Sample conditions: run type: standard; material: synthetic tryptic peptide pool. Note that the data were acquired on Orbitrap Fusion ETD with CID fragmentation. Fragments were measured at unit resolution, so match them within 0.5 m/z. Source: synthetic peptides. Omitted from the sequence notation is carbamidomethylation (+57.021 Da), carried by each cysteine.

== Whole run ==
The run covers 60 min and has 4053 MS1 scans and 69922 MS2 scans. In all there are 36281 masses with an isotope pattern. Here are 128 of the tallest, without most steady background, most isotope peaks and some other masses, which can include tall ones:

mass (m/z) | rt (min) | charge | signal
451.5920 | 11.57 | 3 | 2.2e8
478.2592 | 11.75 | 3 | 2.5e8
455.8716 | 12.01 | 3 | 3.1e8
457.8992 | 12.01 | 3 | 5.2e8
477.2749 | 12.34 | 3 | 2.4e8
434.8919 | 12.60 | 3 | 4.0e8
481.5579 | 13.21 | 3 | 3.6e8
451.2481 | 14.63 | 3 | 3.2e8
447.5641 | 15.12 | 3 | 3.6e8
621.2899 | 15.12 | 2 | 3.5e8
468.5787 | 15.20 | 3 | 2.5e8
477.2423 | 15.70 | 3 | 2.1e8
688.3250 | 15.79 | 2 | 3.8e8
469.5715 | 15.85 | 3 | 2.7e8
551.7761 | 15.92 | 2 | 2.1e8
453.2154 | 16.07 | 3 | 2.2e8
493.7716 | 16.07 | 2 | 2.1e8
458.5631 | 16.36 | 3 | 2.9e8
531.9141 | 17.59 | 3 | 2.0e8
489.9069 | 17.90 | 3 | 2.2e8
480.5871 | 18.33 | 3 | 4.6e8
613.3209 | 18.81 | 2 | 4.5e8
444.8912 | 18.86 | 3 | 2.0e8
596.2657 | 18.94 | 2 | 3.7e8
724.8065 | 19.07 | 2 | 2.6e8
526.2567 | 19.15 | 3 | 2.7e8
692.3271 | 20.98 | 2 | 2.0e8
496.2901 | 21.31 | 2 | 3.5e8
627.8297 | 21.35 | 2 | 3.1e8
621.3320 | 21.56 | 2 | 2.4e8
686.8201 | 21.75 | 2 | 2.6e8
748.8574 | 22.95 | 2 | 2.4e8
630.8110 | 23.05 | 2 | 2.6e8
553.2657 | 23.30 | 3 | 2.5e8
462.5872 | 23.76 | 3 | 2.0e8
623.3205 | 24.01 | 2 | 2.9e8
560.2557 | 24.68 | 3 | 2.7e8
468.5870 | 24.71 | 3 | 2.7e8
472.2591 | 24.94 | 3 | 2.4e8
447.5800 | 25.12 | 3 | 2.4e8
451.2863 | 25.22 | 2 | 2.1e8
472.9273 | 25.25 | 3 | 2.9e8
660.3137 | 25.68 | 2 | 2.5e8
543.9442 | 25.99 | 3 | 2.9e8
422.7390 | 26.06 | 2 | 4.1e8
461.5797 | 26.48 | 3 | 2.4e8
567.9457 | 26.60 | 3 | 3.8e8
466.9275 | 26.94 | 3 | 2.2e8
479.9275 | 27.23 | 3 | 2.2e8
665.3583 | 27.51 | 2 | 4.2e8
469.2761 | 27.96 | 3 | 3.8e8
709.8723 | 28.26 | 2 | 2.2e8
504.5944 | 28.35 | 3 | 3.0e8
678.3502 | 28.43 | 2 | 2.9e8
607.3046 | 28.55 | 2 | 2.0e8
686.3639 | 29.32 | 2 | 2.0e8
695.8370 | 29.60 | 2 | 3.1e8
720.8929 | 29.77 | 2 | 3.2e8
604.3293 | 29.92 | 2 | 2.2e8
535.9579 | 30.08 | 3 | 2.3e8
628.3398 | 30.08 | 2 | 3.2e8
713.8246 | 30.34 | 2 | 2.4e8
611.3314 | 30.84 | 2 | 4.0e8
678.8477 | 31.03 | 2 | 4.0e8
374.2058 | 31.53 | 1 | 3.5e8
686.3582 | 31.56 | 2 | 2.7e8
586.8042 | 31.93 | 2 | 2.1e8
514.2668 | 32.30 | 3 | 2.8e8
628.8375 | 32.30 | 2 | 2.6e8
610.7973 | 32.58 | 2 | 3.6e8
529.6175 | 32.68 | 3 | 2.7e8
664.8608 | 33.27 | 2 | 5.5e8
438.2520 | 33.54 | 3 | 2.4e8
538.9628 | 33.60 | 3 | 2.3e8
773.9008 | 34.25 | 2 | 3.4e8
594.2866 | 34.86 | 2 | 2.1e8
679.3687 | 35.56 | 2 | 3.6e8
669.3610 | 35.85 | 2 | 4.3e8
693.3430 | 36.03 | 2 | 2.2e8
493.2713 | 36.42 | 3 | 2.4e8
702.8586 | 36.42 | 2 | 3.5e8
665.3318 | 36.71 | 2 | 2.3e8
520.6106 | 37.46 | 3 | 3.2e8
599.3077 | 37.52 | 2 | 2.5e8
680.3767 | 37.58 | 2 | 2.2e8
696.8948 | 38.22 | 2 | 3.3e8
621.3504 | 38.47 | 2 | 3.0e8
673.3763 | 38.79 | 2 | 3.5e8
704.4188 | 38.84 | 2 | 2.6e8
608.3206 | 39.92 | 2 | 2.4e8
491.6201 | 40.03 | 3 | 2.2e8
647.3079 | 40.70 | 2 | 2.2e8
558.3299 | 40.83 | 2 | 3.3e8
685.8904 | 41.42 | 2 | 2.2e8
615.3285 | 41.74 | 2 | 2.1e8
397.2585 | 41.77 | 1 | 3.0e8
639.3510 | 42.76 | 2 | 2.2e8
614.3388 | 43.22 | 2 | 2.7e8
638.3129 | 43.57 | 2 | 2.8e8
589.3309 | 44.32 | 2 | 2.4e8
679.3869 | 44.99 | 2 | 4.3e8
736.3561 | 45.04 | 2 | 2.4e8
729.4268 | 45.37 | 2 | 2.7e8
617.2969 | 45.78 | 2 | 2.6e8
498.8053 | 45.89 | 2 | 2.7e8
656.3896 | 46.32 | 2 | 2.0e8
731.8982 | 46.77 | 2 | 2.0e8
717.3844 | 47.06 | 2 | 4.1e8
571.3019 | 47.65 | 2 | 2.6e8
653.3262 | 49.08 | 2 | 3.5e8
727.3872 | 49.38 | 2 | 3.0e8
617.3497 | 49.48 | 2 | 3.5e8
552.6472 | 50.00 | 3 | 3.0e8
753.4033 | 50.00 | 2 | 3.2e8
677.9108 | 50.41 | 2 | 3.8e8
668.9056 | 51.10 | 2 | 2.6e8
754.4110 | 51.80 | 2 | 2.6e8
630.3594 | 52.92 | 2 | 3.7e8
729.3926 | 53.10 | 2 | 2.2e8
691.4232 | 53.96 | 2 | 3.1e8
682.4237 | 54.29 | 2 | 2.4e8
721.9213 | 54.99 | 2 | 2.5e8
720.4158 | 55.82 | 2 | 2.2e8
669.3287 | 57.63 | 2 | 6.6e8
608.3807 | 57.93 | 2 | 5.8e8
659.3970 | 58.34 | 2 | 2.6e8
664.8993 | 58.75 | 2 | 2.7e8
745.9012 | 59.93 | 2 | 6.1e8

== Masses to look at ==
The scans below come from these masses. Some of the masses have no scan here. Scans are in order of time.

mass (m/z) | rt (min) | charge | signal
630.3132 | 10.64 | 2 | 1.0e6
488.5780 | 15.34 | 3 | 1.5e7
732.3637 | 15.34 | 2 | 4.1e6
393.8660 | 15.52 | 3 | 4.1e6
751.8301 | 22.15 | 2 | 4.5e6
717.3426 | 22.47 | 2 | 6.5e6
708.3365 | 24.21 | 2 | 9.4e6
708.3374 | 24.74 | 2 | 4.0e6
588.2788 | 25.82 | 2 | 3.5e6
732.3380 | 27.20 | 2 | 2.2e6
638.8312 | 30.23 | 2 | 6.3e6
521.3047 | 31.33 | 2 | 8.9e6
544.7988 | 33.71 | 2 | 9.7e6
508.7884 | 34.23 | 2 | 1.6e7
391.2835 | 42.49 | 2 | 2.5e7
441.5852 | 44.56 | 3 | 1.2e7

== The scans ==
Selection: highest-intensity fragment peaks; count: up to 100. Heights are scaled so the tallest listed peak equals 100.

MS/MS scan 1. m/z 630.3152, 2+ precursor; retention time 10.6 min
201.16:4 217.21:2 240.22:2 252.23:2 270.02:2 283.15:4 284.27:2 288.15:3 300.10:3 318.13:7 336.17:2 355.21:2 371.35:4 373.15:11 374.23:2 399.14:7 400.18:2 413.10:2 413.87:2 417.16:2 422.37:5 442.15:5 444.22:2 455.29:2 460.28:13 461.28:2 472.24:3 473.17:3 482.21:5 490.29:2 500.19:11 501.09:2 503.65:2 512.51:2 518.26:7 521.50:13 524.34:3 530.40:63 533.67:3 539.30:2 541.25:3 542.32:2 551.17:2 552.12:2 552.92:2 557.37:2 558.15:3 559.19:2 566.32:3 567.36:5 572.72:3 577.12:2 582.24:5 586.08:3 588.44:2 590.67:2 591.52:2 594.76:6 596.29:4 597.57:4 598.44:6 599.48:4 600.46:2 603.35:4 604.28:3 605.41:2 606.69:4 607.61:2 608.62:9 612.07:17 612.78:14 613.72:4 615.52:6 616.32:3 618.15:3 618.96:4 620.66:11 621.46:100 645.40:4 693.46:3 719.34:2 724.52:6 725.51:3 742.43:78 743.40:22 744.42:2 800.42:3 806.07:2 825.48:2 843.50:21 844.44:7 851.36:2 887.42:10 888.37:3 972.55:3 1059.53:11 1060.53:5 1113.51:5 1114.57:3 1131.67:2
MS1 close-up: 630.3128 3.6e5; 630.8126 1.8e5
Top hit: AESETPGKSPEK
Confidence in the match: very high
What each peak is: 621.46 parent-18^2+, 742.43 y7, 530.40 y10^2+, 743.40 y7 M+1, 843.50 y8, 460.28 y4, 521.50 y10-18^2+, 373.15 y3, 1059.53 y10, 500.19 b5-18, 887.42 b9, 399.14 b4-18, 844.44 y8 M+1, 518.26 b5, 1113.51 b11, 1060.53 y10 M+1, 645.40 y6, 201.16 b2, 888.37 b9 M+1, 800.42 b8, 288.15 b3, 972.55 y9, 1114.57 b11 M+1, 461.28 y4 M+1, 825.48 y8-18, 588.44 y5, 355.21 y3-18, 374.23 y3 M+1, 417.16 b4, 501.09 b5-18 M+1

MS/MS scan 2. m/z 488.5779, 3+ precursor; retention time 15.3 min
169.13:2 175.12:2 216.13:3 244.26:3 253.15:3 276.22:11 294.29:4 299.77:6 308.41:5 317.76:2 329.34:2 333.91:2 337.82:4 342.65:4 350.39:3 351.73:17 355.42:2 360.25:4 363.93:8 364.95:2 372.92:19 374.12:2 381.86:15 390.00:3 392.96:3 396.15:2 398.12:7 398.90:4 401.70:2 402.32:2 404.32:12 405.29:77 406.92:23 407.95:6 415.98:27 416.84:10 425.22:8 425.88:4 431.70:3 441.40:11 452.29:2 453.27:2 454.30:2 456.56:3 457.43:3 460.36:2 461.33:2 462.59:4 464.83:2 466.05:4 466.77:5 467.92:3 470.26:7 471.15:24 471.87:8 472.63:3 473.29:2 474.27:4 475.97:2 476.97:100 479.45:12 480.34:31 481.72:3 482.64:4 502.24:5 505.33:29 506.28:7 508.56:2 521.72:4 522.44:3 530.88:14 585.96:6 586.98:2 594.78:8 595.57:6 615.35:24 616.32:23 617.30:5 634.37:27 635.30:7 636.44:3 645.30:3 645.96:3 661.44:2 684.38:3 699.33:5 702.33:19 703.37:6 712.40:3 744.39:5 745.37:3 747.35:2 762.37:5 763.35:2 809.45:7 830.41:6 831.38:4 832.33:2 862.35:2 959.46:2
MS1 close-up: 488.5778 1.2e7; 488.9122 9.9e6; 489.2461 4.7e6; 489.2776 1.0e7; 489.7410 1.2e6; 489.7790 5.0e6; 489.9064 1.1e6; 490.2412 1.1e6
Top hit: SREELSQETQTR
Confidence in the match: very high
What each peak is: 480.34 b8^2+, 505.33 y4, 415.98 b7^2+, 634.37 y5, 615.35 b5, 406.92 b7-18^2+, 372.92 y6-18^2+, 702.33 b6, 351.73 b6^2+, 381.86 y6^2+, 530.88 b9^2+, 404.32 y3, 276.22 y2, 594.78 b10^2+, 425.22 y7^2+, 635.30 y5 M+1, 506.28 y4 M+1, 830.41 b7, 703.37 b6 M+1, 762.37 y6, 502.24 b4, 831.38 b7 M+1, 244.26 b2, 684.38 b6-18, 175.12 y1, 763.35 y6 M+1, 959.46 b8

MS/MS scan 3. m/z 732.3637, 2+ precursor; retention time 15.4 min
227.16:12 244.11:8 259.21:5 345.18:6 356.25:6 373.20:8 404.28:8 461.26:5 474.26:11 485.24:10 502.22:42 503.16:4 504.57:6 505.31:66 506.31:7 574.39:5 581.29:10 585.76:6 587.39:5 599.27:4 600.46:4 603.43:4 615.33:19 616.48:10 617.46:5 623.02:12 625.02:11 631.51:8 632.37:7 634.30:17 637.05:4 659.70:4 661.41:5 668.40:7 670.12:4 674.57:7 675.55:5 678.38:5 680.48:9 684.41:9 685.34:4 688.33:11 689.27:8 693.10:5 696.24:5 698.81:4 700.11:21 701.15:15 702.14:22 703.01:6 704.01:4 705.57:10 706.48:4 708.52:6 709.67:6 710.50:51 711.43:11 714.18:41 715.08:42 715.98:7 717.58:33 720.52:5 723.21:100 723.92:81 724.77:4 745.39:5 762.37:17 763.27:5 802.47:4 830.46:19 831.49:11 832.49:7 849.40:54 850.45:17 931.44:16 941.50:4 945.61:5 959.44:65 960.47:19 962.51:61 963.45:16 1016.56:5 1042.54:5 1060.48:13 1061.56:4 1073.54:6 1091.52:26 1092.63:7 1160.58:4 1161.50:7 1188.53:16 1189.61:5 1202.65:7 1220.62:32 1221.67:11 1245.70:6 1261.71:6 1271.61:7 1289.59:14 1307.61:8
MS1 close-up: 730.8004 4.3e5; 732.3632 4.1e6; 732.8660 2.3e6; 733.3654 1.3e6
Same neutral mass as scan 2, in a different charge state and at about the same time. Recurring here: that scan's b4, b5, b7, b8, y3, y4, y5 and y6.
Top hit: SREELSQETQTR
Confidence in the match: very high
What each peak is: 723.21 parent-18^2+, 505.31 y4, 959.44 b8, 962.51 y8, 849.40 y7, 502.22 b4, 1220.62 y10, 1091.52 y9, 615.33 b5, 830.46 b7, 960.47 b8 M+1, 762.37 y6, 634.30 y5, 850.45 y7 M+1, 963.45 y8 M+1, 931.44 a8, 1188.53 b10, 1289.59 b11, 1060.48 b9, 227.16 b2-17, 1221.67 y10 M+1, 831.49 b7 M+1, 474.26 a4, 485.24 b4-17, 616.48 b5 M+1, 684.41 b6-18, 244.11 b2, 373.20 b3, 404.28 y3, 1202.65 y10-18, 1271.61 b11-18, 506.31 y4 M+1, 1092.63 y9 M+1, 1073.54 y9-18, 345.18 a3, 356.25 b3-17, 1189.61 b10 M+1, 587.39 a5, 259.21 y2-17, 745.39 y6-17, 763.27 y6 M+1, 1042.54 b9-18, 1061.56 b9 M+1, 1160.58 a10, 503.16 b4 M+1, 941.50 b8-18

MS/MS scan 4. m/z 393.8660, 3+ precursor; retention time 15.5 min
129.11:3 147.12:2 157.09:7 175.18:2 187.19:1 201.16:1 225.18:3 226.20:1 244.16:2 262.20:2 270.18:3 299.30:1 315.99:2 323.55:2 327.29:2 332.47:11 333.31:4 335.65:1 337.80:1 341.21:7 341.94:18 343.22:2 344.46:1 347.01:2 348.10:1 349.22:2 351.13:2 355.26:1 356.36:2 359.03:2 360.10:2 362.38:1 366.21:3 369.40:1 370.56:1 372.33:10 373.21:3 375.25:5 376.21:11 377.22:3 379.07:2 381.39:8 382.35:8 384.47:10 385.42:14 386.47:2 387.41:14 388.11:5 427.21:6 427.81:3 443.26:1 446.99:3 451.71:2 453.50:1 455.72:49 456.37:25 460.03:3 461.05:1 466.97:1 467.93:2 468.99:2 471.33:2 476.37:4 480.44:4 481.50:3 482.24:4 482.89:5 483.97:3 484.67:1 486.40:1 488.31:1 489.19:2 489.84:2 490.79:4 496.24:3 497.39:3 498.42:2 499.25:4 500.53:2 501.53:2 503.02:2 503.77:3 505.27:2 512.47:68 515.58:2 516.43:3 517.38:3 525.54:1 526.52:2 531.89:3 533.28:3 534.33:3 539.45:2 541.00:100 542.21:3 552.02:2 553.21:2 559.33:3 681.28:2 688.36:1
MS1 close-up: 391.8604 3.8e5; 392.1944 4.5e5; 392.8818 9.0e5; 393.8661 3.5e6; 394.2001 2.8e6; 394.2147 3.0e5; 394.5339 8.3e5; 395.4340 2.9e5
Top hit: VGIGGDQGPHDK
Confidence in the match: very high
What each peak is: 541.00 y11^2+, 512.47 y10^2+, 455.72 y9^2+, 332.47 y6-18^2+ or y6-17^2+, 384.47 b5, 157.09 b2, 499.25 b6, 270.18 b3, 496.24 y4, 681.28 y6, 262.20 y2

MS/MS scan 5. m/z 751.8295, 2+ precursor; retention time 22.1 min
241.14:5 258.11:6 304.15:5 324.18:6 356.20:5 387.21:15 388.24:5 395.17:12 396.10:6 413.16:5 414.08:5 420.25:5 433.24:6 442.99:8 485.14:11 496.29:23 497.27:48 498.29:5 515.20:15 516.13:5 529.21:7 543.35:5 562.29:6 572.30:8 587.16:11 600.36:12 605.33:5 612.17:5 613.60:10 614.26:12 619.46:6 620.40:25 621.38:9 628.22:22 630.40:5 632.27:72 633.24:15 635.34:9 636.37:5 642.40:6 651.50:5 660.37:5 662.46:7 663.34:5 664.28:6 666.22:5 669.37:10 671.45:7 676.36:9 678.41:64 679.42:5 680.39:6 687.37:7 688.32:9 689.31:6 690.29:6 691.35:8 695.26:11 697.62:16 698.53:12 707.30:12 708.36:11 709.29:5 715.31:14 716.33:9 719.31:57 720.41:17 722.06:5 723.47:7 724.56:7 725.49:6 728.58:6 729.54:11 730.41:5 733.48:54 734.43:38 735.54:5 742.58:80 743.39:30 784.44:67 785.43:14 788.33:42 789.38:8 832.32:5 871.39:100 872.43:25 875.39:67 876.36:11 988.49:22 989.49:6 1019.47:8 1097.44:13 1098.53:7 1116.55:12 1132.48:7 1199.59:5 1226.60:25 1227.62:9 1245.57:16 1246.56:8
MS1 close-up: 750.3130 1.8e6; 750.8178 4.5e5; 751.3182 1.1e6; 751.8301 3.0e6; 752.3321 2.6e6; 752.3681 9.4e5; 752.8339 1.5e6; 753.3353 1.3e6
Top hit: PCEQISPEEEER
Confidence in the match: very high
What each peak is: 742.58 parent-18^2+, 875.39 y7, 497.27 b4-18, 788.33 y6, 628.22 b5, 988.49 y8, 1245.57 y10, 387.21 b3, 515.20 b4, 715.31 b6, 1116.55 y9, 600.36 a5, 876.36 y7 M+1, 691.35 y5, 789.38 y6 M+1, 1246.56 y10 M+1, 687.37 a6, 258.11 b2, 433.24 y3, 989.49 y8 M+1, 562.29 y4, 304.15 y2, 388.24 b3 M+1, 1199.59 b10, 516.13 b4 M+1

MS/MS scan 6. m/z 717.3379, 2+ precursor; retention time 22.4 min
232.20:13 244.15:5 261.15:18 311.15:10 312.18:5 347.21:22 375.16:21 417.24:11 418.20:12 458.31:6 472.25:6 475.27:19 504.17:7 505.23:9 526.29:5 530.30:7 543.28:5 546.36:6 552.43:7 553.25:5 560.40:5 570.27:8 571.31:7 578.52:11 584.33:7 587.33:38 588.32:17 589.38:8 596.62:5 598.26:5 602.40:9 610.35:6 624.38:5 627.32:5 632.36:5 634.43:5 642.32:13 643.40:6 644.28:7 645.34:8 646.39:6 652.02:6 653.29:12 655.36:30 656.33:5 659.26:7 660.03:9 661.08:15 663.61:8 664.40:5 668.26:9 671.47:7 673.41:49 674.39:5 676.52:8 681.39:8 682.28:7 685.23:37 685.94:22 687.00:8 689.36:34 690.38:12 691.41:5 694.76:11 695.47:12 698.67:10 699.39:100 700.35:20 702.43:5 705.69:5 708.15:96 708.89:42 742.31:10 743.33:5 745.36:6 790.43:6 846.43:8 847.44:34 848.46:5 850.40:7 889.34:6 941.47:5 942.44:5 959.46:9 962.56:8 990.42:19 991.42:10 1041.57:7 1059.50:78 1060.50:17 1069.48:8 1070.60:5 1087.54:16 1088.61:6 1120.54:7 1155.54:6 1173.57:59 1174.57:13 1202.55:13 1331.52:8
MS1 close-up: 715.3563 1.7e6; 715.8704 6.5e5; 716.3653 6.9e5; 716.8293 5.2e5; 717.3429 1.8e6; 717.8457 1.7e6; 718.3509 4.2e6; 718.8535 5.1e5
Top hit: LM[+15.9949]NPDGTTLQDGR
Confidence in the match: high
What each peak is: 708.15 parent-18^2+, 1059.50 y10, 1173.57 y11, 587.33 b5 or y11^2+, 689.36 y6, 847.44 y8, 347.21 y3 or a3, 375.16 b3, 475.27 y4, 261.15 b2, 1060.50 y10 M+1, 588.32 y5, 1087.54 b10, 661.08 y12^2+, 1202.55 b11, 1174.57 y11 M+1, 232.20 y2, 690.38 y6 M+1, 959.46 b9, 570.27 b5-17, 962.56 y9, 1069.48 b10-18, 846.43 b8, 589.38 y5 M+1, 530.30 y10^2+, 1041.57 y10-18, 644.28 b6, 790.43 y7, 458.31 y4-17, 472.25 b4, 1155.54 y11-18, 1088.61 b10 M+1, 745.36 b7, 941.47 b9-18, 942.44 b9-17, 848.46 y8 M+1, 627.32 b6-17

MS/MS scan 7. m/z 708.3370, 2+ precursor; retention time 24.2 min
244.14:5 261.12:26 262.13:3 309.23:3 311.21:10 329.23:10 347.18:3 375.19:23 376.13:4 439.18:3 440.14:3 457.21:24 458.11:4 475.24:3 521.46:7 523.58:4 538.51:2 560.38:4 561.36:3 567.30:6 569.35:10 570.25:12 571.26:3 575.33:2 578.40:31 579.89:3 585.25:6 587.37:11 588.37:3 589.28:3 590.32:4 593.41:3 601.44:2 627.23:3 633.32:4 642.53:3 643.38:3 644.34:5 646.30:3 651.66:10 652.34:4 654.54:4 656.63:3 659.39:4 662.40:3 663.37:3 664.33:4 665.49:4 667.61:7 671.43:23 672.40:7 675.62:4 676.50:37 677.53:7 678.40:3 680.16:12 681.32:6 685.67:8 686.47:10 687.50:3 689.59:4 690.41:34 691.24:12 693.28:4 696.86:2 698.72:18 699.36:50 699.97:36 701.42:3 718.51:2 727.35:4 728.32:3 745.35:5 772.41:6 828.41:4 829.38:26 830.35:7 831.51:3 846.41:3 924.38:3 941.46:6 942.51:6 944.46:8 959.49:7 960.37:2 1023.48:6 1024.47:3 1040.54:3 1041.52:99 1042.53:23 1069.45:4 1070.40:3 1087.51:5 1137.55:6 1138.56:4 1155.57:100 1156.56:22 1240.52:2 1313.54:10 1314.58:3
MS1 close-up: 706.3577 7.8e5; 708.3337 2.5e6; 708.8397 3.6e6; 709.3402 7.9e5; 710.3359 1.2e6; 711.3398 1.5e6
Compared with scan 6, the neutral mass is about 18.00 Da lighter. Shared peaks include that scan's b2, b3, b6, b7, b8, b9 and b10. Moved by the same mass: scan 6's y4 to 457.21, y6 to 671.43, y7 to 772.41, y9 to 944.46, y10 to 1041.52.
Top hit: LM[+15.9949]NPDGTTLQD[-18.0106]GR
Confidence in the match: high
What each peak is: 1155.57 y11, 1041.52 y10, 699.36 parent-18^2+, 578.40 y11^2+, 829.38 y8 or b8-17, 261.12 b2, 457.21 y4, 1042.53 y10 M+1, 375.19 b3, 671.43 y6, 1156.56 y11 M+1, 570.25 b5-17 or y5, 587.37 b5, 311.21 y3-18, 329.23 y3, 569.35 b5-18 or y11-18^2+, 944.46 y9, 672.40 y6 M+1, 959.49 b9, 1023.48 y10-18, 772.41 y7, 942.51 b9-17, 941.46 b9-18, 1137.55 y11-18, 745.35 b7, 644.34 b6, 1087.51 b10, 727.35 b7-18, 458.11 y4 M+1, 1069.45 b10-18, 376.13 b3 M+1, 828.41 b8-18, 588.37 b5 M+1, 846.41 b8, 627.23 b6-17, 439.18 y4-18, 347.18 a3, 1070.40 b10-18 M+1, 960.37 b9 M+1

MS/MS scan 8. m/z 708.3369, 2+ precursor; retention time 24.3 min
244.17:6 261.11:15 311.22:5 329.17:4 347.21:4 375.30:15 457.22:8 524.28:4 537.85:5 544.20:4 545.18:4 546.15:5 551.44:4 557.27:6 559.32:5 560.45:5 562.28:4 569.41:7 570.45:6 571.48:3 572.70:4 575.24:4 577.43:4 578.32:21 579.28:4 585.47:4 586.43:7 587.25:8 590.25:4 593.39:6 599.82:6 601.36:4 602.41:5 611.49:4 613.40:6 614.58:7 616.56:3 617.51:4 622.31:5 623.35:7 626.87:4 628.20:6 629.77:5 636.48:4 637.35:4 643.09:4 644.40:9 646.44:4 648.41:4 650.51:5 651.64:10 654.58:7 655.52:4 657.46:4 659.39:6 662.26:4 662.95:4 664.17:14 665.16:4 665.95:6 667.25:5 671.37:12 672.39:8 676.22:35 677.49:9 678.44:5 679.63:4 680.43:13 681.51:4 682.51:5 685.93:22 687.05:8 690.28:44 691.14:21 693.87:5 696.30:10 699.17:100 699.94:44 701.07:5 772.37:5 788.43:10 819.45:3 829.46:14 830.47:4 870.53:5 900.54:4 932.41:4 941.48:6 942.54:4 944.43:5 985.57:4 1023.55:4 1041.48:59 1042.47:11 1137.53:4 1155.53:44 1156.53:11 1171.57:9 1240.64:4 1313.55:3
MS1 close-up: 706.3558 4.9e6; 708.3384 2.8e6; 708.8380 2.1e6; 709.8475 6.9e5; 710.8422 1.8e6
The same precursor as scan 7 and at about the same time. Recurring here: that scan's y3, y4, y6, y7, y9, y10, y11 and y11^2+.
Top hit: LM[+15.9949]NPDGTTLQD[-18.0106]GR
Confidence in the match: high
What each peak is: 699.17 parent-18^2+, 1041.48 y10, 1155.53 y11, 578.32 y11^2+, 261.11 b2, 375.30 b3, 829.46 y8, 671.37 y6, 1042.47 y10 M+1, 1156.53 y11 M+1, 644.40 b6, 457.22 y4, 587.25 b5, 941.48 b9-18, 311.22 y3-18, 944.43 y9, 559.32 a5, 772.37 y7, 830.47 y8 M+1, 329.17 y3, 1023.55 y10-18, 347.21 a3, 1137.53 y11-18

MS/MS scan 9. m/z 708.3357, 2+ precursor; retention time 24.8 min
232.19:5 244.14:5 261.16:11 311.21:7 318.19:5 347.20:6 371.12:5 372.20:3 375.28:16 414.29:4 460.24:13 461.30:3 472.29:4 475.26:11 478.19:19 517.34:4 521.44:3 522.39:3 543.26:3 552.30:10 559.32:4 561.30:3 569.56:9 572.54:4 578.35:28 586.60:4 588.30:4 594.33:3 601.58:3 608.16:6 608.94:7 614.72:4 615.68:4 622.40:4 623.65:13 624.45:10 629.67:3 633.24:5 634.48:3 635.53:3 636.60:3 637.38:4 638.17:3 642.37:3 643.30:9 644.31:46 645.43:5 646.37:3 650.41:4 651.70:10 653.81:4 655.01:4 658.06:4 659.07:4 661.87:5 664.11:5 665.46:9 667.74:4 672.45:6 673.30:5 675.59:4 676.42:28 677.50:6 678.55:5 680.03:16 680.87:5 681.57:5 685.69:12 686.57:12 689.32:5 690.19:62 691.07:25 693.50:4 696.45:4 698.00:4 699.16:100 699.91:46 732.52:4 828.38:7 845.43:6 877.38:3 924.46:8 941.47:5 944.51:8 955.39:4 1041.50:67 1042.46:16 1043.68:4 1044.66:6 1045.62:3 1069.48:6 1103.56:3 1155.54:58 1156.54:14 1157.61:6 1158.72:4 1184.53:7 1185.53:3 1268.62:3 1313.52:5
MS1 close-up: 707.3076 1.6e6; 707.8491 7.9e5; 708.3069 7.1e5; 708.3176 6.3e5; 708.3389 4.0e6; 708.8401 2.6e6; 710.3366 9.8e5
The same precursor as scan 8 and at about the same time. A modification may sit on another residue here, which would move the fragments between the two sites. The peaks in common include that scan's b2, b3, y9, y10, y11 and y11^2+.
Top hit: LM[+15.9949]NPD[-18.0106]GTTLQDGR
Confidence in the match: high
What each peak is: 699.16 parent-18^2+, 1041.50 y10, 1155.54 y11, 578.35 y11^2+, 1042.46 y10 M+1, 375.28 b3, 1156.54 y11 M+1, 261.16 b2, 475.26 y4, 552.30 b5-17, 651.70 y12^2+, 944.51 y9, 924.46 b9-17, 828.38 b8, 1184.53 b11, 672.45 y6-17, 1069.48 b10, 232.19 y2, 689.32 y6, 941.47 b9, 588.30 y5, 472.29 b4, 1185.53 b11 M+1

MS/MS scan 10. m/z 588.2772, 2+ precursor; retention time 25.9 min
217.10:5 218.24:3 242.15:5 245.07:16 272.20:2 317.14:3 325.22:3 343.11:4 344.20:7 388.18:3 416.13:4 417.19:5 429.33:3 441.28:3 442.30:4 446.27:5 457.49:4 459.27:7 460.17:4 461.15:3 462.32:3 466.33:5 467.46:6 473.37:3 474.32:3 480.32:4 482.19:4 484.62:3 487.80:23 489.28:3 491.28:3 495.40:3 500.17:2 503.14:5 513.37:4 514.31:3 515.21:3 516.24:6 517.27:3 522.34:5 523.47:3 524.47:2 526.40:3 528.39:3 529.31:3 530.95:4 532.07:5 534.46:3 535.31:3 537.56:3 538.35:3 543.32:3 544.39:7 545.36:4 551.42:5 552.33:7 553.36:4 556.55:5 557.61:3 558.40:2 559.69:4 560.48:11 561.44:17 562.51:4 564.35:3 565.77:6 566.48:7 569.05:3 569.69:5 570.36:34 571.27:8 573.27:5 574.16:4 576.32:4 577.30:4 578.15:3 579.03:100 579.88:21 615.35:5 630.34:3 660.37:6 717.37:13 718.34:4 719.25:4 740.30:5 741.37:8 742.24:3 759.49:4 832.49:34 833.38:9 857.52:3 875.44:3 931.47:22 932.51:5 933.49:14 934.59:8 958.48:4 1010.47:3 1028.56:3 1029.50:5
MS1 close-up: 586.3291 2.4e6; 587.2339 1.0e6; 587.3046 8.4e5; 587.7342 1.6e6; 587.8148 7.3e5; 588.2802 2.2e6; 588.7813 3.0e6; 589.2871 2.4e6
Top hit: DEVDGVDEVAK
Confidence in the match: very high
What each peak is: 579.03 parent-18^2+, 832.49 y8, 931.47 y9, 561.44 y5, 245.07 b2, 717.37 y7, 833.38 y8 M+1, 459.27 b4, 344.20 b3, 516.24 b5, 660.37 y6, 446.27 y4, 217.10 a2, 932.51 y9 M+1, 615.35 b6, 1029.50 b10, 562.51 y5 M+1, 958.48 b9, 718.34 y7 M+1, 441.28 b4-18, 517.27 b5 M+1, 543.32 y5-18

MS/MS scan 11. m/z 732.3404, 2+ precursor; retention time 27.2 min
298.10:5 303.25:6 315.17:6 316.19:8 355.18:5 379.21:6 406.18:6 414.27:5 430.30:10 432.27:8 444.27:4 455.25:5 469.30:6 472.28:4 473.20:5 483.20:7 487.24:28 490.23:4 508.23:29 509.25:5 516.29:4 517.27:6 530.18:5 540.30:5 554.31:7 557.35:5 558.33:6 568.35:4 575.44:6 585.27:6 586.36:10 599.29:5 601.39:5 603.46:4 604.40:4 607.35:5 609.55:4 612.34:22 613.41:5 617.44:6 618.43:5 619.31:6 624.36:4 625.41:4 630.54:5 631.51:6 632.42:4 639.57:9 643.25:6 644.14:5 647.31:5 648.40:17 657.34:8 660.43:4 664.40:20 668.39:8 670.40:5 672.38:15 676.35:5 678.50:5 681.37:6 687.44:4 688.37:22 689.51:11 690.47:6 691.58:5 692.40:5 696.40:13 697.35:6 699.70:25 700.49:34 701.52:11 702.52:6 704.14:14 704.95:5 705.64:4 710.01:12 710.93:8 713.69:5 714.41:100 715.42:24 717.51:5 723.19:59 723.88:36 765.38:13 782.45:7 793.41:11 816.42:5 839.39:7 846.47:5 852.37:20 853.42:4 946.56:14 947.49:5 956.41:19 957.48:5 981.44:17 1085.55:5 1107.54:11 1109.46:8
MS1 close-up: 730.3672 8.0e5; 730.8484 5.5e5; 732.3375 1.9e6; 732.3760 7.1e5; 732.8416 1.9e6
Top hit: [+26.0157]-AAWQESTGVEM[+15.9949]GR
Confidence in the match: high
What each peak is: 723.19 parent-18^2+, 508.23 y4, 612.34 b5, 852.37 y8, 664.40 y6, 956.41 b9, 981.44 y9, 648.40 y11^2+, 765.38 y7, 1109.46 y10, 483.20 b4, 839.39 b8-18, 782.45 b7-18, 681.37 b6-18, 379.21 y3, 355.18 b3, 509.25 y4 M+1, 647.31 y6-17, 455.25 a4, 613.41 b5 M+1, 607.35 y5, 957.48 b9 M+1, 1085.55 b10, 490.23 y4-18, 853.42 y8 M+1

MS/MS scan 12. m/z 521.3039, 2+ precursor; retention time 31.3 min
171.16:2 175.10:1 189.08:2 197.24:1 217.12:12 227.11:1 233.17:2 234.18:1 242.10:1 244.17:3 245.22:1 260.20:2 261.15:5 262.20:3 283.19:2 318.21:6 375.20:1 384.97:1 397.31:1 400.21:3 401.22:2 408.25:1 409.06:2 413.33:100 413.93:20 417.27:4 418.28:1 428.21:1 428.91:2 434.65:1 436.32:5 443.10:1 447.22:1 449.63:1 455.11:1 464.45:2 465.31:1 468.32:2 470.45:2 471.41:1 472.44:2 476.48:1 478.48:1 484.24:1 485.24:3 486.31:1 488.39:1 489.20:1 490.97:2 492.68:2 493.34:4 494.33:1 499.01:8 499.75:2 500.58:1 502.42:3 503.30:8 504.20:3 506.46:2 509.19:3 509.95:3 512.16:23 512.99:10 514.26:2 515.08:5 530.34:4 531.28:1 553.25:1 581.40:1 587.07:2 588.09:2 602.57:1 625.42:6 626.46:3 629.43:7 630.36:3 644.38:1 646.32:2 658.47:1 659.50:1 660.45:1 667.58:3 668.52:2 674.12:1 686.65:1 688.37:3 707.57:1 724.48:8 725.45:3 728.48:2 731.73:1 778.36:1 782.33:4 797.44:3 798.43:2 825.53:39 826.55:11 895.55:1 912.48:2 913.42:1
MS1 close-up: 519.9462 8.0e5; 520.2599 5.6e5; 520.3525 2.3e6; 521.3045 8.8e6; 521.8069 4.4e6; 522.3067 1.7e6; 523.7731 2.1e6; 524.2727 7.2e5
Top hit: DTPVVLVGNK
Confidence in the match: very high
What each peak is: 413.33 b4 or y8^2+, 825.53 y8, 217.12 b2, 826.55 y8 M+1, 724.48 b7, 629.43 y6, 318.21 y3, 625.42 b6, 261.15 y2, 530.34 y5, 417.27 y4, 725.45 b7 M+1, 244.17 y2-17, 626.46 b6 M+1, 400.21 y4-17, 630.36 y6 M+1, 189.08 a2, 531.28 y5 M+1, 418.28 y4 M+1

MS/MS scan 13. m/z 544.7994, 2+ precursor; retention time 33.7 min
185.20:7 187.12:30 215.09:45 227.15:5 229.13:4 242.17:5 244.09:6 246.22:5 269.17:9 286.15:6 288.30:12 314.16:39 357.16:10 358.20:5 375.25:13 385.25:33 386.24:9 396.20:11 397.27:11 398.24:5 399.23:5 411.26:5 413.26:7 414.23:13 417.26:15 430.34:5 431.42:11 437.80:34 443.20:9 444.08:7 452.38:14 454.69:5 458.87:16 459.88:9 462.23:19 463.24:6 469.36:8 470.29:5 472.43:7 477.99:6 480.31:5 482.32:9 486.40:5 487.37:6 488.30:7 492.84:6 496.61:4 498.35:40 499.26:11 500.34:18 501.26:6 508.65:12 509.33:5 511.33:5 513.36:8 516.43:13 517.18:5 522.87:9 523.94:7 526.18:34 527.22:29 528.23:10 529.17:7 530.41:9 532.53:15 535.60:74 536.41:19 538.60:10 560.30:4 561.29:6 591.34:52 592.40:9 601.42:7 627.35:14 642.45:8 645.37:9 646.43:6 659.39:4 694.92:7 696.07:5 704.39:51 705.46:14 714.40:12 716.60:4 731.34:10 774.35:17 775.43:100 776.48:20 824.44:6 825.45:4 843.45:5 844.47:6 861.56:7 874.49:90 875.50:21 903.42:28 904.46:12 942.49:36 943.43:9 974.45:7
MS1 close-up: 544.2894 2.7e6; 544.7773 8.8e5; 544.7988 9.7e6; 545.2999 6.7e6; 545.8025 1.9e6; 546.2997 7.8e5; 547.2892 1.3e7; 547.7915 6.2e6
Top hit: DVVAIESEVK
Confidence in the match: very high
What each peak is: 775.43 y7, 874.49 y8, 535.60 parent-18^2+, 591.34 y5, 704.39 y6, 215.09 b2, 498.35 b5, 314.16 b3, 942.49 b9, 437.80 y8^2+, 385.25 b4, 187.12 a2, 875.50 y8 M+1, 776.48 y7 M+1, 462.23 y4, 705.46 y6 M+1, 627.35 b6, 375.25 y3, 714.40 b7, 499.26 b5 M+1, 357.16 a4 or y3-18, 943.43 b9 M+1, 592.40 y5 M+1, 386.24 b4 M+1, 286.15 a3, 463.24 y4 M+1, 480.31 b5-18, 246.22 y2, 843.45 b8, 229.13 y2-17

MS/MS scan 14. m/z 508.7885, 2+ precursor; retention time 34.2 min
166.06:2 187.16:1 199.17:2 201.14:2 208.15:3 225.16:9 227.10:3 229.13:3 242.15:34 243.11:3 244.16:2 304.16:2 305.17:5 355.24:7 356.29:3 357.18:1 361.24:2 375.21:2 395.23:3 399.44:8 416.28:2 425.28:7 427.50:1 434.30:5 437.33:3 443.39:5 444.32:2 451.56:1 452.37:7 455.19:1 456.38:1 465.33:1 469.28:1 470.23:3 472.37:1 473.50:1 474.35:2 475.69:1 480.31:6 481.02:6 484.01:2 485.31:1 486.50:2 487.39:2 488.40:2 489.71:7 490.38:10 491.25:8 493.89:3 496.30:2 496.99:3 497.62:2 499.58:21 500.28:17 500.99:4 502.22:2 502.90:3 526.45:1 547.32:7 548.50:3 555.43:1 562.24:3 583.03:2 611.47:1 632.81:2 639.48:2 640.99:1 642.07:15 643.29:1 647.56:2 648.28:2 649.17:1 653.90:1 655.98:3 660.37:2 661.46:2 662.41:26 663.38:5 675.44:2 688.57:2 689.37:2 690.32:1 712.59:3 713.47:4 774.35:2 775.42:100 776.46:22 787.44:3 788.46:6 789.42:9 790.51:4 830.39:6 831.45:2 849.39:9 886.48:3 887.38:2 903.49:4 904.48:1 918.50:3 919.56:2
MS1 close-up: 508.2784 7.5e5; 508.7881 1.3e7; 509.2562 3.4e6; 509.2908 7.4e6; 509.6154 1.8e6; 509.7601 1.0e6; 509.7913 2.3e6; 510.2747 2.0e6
Top hit: IQIDLETGK
Confidence in the match: very high
What each peak is: 775.42 y7, 242.15 b2, 662.41 y6, 776.46 y7 M+1, 499.58 parent-18^2+, 225.16 b2-17, 355.24 b3, 547.32 y5, 434.30 y4, 663.38 y6 M+1, 305.17 y3, 903.49 y8, 470.23 b4, 548.50 y5 M+1, 886.48 y8-17, 416.28 y4-18, 887.38 y8-17 M+1, 904.48 y8 M+1

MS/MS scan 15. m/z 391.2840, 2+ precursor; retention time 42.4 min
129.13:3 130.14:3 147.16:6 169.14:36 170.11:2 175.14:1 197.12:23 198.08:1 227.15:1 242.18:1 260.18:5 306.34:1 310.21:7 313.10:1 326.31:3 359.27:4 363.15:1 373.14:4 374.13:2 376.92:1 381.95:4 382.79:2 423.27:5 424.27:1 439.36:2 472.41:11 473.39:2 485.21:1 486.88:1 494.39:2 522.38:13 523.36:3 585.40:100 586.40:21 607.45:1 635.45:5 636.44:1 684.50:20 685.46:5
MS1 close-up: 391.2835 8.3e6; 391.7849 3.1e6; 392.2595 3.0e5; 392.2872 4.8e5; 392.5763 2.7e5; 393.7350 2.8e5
Top hit: PVLLVIK
Confidence in the match: very high
What each peak is: 585.40 y5, 169.14 a2, 197.12 b2, 586.40 y5 M+1, 684.50 y6, 522.38 b5, 472.41 y4, 310.21 b3, 147.16 y1, 423.27 b4, 685.46 y6 M+1, 260.18 y2, 635.45 b6, 359.27 y3, 129.13 y1-18, 523.36 b5 M+1, 473.39 y4 M+1, 636.44 b6 M+1, 424.27 b4 M+1

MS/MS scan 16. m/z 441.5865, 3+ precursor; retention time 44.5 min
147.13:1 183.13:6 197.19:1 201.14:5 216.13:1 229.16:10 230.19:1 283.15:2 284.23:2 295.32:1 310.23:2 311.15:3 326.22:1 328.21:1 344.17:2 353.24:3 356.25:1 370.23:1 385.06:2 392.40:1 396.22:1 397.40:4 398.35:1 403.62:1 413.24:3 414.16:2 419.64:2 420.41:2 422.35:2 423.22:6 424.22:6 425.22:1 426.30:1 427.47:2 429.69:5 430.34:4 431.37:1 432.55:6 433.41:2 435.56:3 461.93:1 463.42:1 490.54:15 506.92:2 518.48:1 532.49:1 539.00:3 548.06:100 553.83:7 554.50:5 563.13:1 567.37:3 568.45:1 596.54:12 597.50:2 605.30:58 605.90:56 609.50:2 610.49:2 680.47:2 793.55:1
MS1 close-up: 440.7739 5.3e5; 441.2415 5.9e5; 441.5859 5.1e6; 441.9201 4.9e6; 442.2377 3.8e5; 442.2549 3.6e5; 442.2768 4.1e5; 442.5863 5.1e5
Top hit: IDDGELLHGILK
Confidence in the match: very high
What each peak is: 548.06 y10^2+, 605.30 y11^2+, 490.54 y9^2+, 596.54 y11-18^2+, 229.16 b2, 397.40 y7^2+, 430.34 y4, 413.24 y4-17, 539.00 y10-18^2+, 567.37 y5, 344.17 b3, 431.37 y4 M+1, 568.45 y5 M+1

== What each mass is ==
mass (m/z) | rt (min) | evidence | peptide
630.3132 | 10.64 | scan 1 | AESETPGKSPEK
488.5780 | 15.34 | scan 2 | SREELSQETQTR
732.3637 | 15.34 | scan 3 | SREELSQETQTR
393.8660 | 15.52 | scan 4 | VGIGGDQGPHDK
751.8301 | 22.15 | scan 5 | PCEQISPEEEER
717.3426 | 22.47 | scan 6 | LM[+15.9949]NPDGTTLQDGR
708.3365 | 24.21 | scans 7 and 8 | LM[+15.9949]NPDGTTLQD[-18.0106]GR
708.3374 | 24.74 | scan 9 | LM[+15.9949]NPD[-18.0106]GTTLQDGR
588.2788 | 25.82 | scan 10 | DEVDGVDEVAK
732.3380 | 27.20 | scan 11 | [+26.0157]-AAWQESTGVEM[+15.9949]GR
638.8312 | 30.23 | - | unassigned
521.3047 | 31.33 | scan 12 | DTPVVLVGNK
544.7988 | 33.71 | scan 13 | DVVAIESEVK
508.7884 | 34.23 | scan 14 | IQIDLETGK
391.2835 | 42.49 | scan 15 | PVLLVIK
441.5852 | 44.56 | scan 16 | IDDGELLHGILK